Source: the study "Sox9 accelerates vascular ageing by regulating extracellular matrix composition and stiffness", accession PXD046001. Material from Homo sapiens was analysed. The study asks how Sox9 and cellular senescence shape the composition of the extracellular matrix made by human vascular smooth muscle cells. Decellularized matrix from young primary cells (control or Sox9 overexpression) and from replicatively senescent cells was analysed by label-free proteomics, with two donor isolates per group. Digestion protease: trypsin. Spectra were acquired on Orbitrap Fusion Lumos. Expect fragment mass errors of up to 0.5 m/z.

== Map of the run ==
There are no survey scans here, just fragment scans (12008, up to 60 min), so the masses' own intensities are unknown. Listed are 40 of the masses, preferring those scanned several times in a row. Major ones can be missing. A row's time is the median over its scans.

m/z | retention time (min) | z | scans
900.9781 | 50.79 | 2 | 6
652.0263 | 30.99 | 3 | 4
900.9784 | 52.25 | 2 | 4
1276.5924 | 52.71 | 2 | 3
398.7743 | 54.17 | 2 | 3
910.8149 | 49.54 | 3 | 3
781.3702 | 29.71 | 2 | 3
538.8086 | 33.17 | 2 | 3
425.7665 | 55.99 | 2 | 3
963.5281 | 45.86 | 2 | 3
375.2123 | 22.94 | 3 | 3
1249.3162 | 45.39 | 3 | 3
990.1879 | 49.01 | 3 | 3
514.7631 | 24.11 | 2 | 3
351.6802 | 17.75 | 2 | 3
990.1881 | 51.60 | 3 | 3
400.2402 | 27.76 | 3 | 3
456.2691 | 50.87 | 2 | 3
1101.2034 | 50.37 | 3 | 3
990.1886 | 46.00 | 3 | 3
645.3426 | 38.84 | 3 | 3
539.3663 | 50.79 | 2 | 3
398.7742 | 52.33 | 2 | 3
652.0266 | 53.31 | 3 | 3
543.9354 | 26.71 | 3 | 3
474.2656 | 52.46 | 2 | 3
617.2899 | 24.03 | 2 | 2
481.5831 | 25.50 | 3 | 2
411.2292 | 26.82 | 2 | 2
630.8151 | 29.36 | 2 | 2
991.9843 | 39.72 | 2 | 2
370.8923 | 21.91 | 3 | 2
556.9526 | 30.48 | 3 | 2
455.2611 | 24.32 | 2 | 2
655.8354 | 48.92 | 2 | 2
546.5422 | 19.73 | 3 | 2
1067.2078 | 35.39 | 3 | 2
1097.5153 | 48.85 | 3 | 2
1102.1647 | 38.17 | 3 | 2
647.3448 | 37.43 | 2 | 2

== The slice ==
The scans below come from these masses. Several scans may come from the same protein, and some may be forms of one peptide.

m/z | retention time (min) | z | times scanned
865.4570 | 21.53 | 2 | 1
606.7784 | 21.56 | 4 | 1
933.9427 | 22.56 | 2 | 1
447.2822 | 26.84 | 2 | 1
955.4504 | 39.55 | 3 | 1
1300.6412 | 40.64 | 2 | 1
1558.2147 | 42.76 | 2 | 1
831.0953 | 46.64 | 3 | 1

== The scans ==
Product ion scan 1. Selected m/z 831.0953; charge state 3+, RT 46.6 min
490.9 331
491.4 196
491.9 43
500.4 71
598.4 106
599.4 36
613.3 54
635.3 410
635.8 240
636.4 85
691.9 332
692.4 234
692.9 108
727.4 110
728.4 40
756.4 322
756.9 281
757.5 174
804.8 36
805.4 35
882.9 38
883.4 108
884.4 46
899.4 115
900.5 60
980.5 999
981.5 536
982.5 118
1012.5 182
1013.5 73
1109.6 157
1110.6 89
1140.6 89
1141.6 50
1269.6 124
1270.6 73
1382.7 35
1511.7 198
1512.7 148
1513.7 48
Putative peptide: VPGDQTSTIIQELEPGVEYFIR
Estimated probability: 0.90
Source protein: Tenascin (TNC, P24821)
Peak labels:
490.9 331 y8++
491.4 196 unassigned
491.9 43 unassigned
500.4 71 unassigned
598.4 106 y4
599.4 36 y4 iso1
613.3 54 unassigned
635.3 410 b12++
635.8 240 unassigned
636.4 85 unassigned
691.9 332 b13++
692.4 234 unassigned
692.9 108 unassigned
727.4 110 y5
728.4 40 y5 iso1
756.4 322 b14++
756.9 281 unassigned
757.5 174 unassigned
804.8 36 b15++
805.4 35 unassigned
882.9 38 b17++
883.4 108 y7
884.4 46 y7 iso1
899.4 115 b9
900.5 60 b9 iso1
980.5 999 y8
981.5 536 y8 iso1
982.5 118 unassigned
1012.5 182 b10
1013.5 73 b10 iso1
1109.6 157 y9
1110.6 89 y9 iso1
1140.6 89 b11
1141.6 50 b11 iso1
1269.6 124 b12
1270.6 73 b12 iso1
1382.7 35 b13
1511.7 198 b14
1512.7 148 b14 iso1
1513.7 48 unassigned

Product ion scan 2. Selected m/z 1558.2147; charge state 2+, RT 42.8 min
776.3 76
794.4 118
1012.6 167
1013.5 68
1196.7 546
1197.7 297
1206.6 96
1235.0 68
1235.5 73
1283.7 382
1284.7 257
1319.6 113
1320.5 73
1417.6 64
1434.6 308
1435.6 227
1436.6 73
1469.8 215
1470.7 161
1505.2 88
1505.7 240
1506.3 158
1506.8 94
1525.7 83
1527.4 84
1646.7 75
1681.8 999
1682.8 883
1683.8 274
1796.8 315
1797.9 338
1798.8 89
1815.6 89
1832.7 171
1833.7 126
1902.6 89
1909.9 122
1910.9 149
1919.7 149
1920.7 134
Putative peptide: TQC(cam)AADFPWELDPDWSPSPAQASGAAALR
Estimated probability: 0.90
Source protein: Prolyl 3-hydroxylase 1 (P3H1, Q32P28)
Peak labels:
776.3 76 b7-H2O
794.4 118 b7
1012.6 167 y11
1013.5 68 y11 iso1
1196.7 546 y13
1197.7 297 y13 iso1
1206.6 96 b10
1235.0 68 unassigned
1235.5 73 y23++
1283.7 382 y14
1284.7 257 y14 iso1
1319.6 113 b11
1320.5 73 b11 iso1
1417.6 64 b12-NH3
1434.6 308 b12
1435.6 227 b12 iso1
1436.6 73 unassigned
1469.8 215 y15
1470.7 161 y15 iso1
1505.2 88 unassigned
1505.7 240 unassigned
1506.3 158 unassigned
1506.8 94 unassigned
1525.7 83 unassigned
1527.4 84 unassigned
1646.7 75 b14
1681.8 999 y17
1682.8 883 y17 iso1
1683.8 274 unassigned
1796.8 315 y18
1797.9 338 y18 iso1
1798.8 89 unassigned
1815.6 89 unassigned
1832.7 171 b15
1833.7 126 b15 iso1
1902.6 89 unassigned
1909.9 122 y19
1910.9 149 y19 iso1
1919.7 149 b16
1920.7 134 b16 iso1

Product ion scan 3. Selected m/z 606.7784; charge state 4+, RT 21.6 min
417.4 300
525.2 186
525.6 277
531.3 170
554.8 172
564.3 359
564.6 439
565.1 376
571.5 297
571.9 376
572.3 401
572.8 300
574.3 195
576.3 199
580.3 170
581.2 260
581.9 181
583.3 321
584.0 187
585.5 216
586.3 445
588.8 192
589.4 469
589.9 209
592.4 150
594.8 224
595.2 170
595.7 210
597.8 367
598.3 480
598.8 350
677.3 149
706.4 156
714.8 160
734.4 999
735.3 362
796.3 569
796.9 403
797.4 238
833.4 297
Putative peptide: (cam)-HQGVMVGM(ox)GQKDSYVGDEAQSK
Estimated probability: 0.10
Alternatives: (cam)-HQGVM(ox)VGMGQKDSYVGDEAQSK (0.05); HQGVMVGM(ox)GQKD(cam)SYVGDEAQSK (0.05); H(cam)QGVMVGM(ox)GQKDSYVGDEAQSK (0.05)
Same sequence; the site is what is uncertain.
Source protein: Actin, cytoplasmic 2 (ACTG1, P63261) (or a close relative), if the peptide is right
Peak labels, assuming the first:
417.4 300 unassigned
525.2 186 unassigned
525.6 277 unassigned
531.3 170 unassigned
554.8 172 unassigned
564.3 359 unassigned
564.6 439 unassigned
565.1 376 unassigned
571.5 297 unassigned
571.9 376 unassigned
572.3 401 unassigned
572.8 300 unassigned
574.3 195 unassigned
576.3 199 unassigned
580.3 170 unassigned
581.2 260 unassigned
581.9 181 unassigned
583.3 321 unassigned
584.0 187 unassigned
585.5 216 unassigned
586.3 445 unassigned
588.8 192 unassigned
589.4 469 unassigned
589.9 209 unassigned
592.4 150 unassigned
594.8 224 unassigned
595.2 170 unassigned
595.7 210 unassigned
597.8 367 unassigned
598.3 480 unassigned
598.8 350 unassigned
677.3 149 y6
706.4 156 unassigned
714.8 160 b13++
734.4 999 y7
735.3 362 y7 iso1
796.3 569 b14++
796.9 403 unassigned
797.4 238 unassigned
833.4 297 y8

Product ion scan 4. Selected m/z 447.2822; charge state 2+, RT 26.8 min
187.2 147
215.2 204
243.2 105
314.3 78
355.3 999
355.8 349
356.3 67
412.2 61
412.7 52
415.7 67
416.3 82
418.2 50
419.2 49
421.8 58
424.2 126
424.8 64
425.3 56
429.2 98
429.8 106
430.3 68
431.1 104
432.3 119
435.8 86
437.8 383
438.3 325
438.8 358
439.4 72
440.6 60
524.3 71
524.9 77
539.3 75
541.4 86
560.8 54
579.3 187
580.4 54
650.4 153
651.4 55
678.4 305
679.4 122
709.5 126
Putative peptide: no reliable match

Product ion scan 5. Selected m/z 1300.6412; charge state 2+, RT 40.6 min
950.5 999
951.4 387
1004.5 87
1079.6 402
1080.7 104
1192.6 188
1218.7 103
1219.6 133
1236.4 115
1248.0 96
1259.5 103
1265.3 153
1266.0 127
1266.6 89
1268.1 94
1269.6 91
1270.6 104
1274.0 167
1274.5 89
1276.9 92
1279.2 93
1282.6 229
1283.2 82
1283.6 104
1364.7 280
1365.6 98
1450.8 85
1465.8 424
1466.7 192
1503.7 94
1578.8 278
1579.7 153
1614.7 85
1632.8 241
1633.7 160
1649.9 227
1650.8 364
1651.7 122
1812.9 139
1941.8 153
Putative peptide: TVSGNTVEYALTD(cam)LEPATEYTLR
Estimated probability: 0.40
Source protein: Tenascin (TNC, P24821), if the peptide is right
Peak labels:
950.5 999 y8
951.4 387 unassigned
1004.5 87 b10-H2O
1079.6 402 y9
1080.7 104 y9 iso1
1192.6 188 y10
1218.7 103 b12-H2O
1219.6 133 b12-NH3
1236.4 115 unassigned
1248.0 96 unassigned
1259.5 103 unassigned
1265.3 153 unassigned
1266.0 127 unassigned
1266.6 89 unassigned
1268.1 94 unassigned
1269.6 91 unassigned
1270.6 104 unassigned
1274.0 167 unassigned
1274.5 89 unassigned
1276.9 92 unassigned
1279.2 93 unassigned
1282.6 229 unassigned
1283.2 82 unassigned
1283.6 104 unassigned
1364.7 280 y11
1365.6 98 y11 iso1
1450.8 85 unassigned
1465.8 424 y12
1466.7 192 y12 iso1
1503.7 94 b14-H2O
1578.8 278 y13
1579.7 153 y13 iso1
1614.7 85 unassigned
1632.8 241 b15-H2O
1633.7 160 b15-H2O iso1
1649.9 227 y14
1650.8 364 b15
1651.7 122 b15 iso1
1812.9 139 y15
1941.8 153 y16

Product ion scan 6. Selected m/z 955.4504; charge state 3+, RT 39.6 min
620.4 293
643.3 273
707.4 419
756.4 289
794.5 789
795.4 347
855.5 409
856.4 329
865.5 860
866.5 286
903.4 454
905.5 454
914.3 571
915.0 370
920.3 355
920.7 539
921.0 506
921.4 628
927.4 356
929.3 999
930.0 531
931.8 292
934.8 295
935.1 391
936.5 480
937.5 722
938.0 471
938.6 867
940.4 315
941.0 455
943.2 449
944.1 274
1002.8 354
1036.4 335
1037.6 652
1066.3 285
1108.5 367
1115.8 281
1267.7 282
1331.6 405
Putative peptide: EKLC(cam)YVALDFEQEMATAASSSSLE(cam)K
Estimated probability: 0.35
Source protein: Actin, cytoplasmic 2 (ACTG1, P63261) (or a close relative), if the peptide is right
Peak labels:
620.4 293 unassigned
643.3 273 unassigned
707.4 419 y6
756.4 289 unassigned
794.5 789 y7
795.4 347 y7 iso1
855.5 409 unassigned
856.4 329 unassigned
865.5 860 y8
866.5 286 y8 iso1
903.4 454 unassigned
905.5 454 unassigned
914.3 571 b15++
915.0 370 unassigned
920.3 355 unassigned
920.7 539 unassigned
921.0 506 unassigned
921.4 628 unassigned
927.4 356 unassigned
929.3 999 unassigned
930.0 531 unassigned
931.8 292 unassigned
934.8 295 unassigned
935.1 391 unassigned
936.5 480 y9
937.5 722 unassigned
938.0 471 unassigned
938.6 867 unassigned
940.4 315 unassigned
941.0 455 unassigned
943.2 449 unassigned
944.1 274 unassigned
1002.8 354 unassigned
1036.4 335 y19++ or b18++
1037.6 652 y10
1066.3 285 unassigned
1108.5 367 y11
1115.8 281 unassigned
1267.7 282 unassigned
1331.6 405 unassigned

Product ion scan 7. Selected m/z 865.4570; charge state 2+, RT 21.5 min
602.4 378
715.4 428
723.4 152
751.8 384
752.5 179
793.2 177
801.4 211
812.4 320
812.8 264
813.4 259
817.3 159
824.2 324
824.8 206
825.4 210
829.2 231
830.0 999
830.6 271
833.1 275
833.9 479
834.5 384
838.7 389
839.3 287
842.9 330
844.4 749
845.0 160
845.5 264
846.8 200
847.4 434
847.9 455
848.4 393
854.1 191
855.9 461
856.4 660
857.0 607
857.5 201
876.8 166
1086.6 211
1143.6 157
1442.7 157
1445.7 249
Putative peptide: KVTEE(cam)NKELANELR
Estimated probability: 0.10
Alternatives: KVTEENK(cam)ELANELR (0.10); KVTE(cam)ENKELANELR (0.10)
Same sequence; the site is what is uncertain.
Source protein: Thrombospondin-1 (THBS1, P07996), if the peptide is right
Peak labels, assuming the first:
602.4 378 y5
715.4 428 y6
723.4 152 unassigned
751.8 384 y12++
752.5 179 unassigned
793.2 177 unassigned
801.4 211 y13++
812.4 320 unassigned
812.8 264 unassigned
813.4 259 unassigned
817.3 159 unassigned
824.2 324 unassigned
824.8 206 unassigned
825.4 210 unassigned
829.2 231 unassigned
830.0 999 unassigned
830.6 271 unassigned
833.1 275 unassigned
833.9 479 unassigned
834.5 384 unassigned
838.7 389 unassigned
839.3 287 unassigned
842.9 330 unassigned
844.4 749 y7
845.0 160 unassigned
845.5 264 unassigned
846.8 200 unassigned
847.4 434 unassigned
847.9 455 unassigned
848.4 393 unassigned
854.1 191 unassigned
855.9 461 unassigned
856.4 660 precursor-H2O++
857.0 607 unassigned
857.5 201 unassigned
876.8 166 unassigned
1086.6 211 y9
1143.6 157 unassigned
1442.7 157 b12
1445.7 249 unassigned

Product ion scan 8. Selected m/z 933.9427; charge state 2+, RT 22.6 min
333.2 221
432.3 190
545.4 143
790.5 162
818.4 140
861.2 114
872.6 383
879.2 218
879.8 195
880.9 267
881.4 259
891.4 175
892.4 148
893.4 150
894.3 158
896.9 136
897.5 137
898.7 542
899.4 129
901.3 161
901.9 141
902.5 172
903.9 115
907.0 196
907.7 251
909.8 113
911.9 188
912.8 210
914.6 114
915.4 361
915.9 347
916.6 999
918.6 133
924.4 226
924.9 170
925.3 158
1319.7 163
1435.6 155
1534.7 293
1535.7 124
Putative peptide: (cam)-SSQTSGTNEQSSAIVSAR
Estimated probability: 0.35
Source protein: General vesicular transport factor p115 (USO1, O60763), if the peptide is right
Peak labels:
333.2 221 y3
432.3 190 y4
545.4 143 y5
790.5 162 y8
818.4 140 y16++
861.2 114 unassigned
872.6 383 unassigned
879.2 218 unassigned
879.8 195 unassigned
880.9 267 unassigned
881.4 259 unassigned
891.4 175 unassigned
892.4 148 unassigned
893.4 150 unassigned
894.3 158 unassigned
896.9 136 unassigned
897.5 137 unassigned
898.7 542 unassigned
899.4 129 unassigned
901.3 161 unassigned
901.9 141 unassigned
902.5 172 unassigned
903.9 115 unassigned
907.0 196 unassigned
907.7 251 unassigned
909.8 113 unassigned
911.9 188 unassigned
912.8 210 unassigned
914.6 114 unassigned
915.4 361 unassigned
915.9 347 unassigned
916.6 999 unassigned
918.6 133 y9
924.4 226 unassigned
924.9 170 precursor-H2O++
925.3 158 unassigned
1319.7 163 y13
1435.6 155 b14
1534.7 293 b15
1535.7 124 b15 iso1

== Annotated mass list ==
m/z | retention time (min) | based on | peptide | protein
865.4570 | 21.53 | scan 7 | KVTEE(cam)NKELANELR (only a guess) | THBS1, if the peptide is right
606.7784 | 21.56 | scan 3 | (cam)-HQGVMVGM(ox)GQKDSYVGDEAQSK (only a guess) | ACTG1 (or a close relative), if the peptide is right
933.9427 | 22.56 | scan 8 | (cam)-SSQTSGTNEQSSAIVSAR (only a guess) | USO1, if the peptide is right
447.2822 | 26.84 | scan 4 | unlabelled | -
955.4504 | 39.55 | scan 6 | EKLC(cam)YVALDFEQEMATAASSSSLE(cam)K (only a guess) | ACTG1 (or a close relative), if the peptide is right
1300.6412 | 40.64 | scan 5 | TVSGNTVEYALTD(cam)LEPATEYTLR (only a guess) | TNC, if the peptide is right
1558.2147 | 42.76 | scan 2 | TQC(cam)AADFPWELDPDWSPSPAQASGAAALR | P3H1
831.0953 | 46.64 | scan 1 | VPGDQTSTIIQELEPGVEYFIR | TNC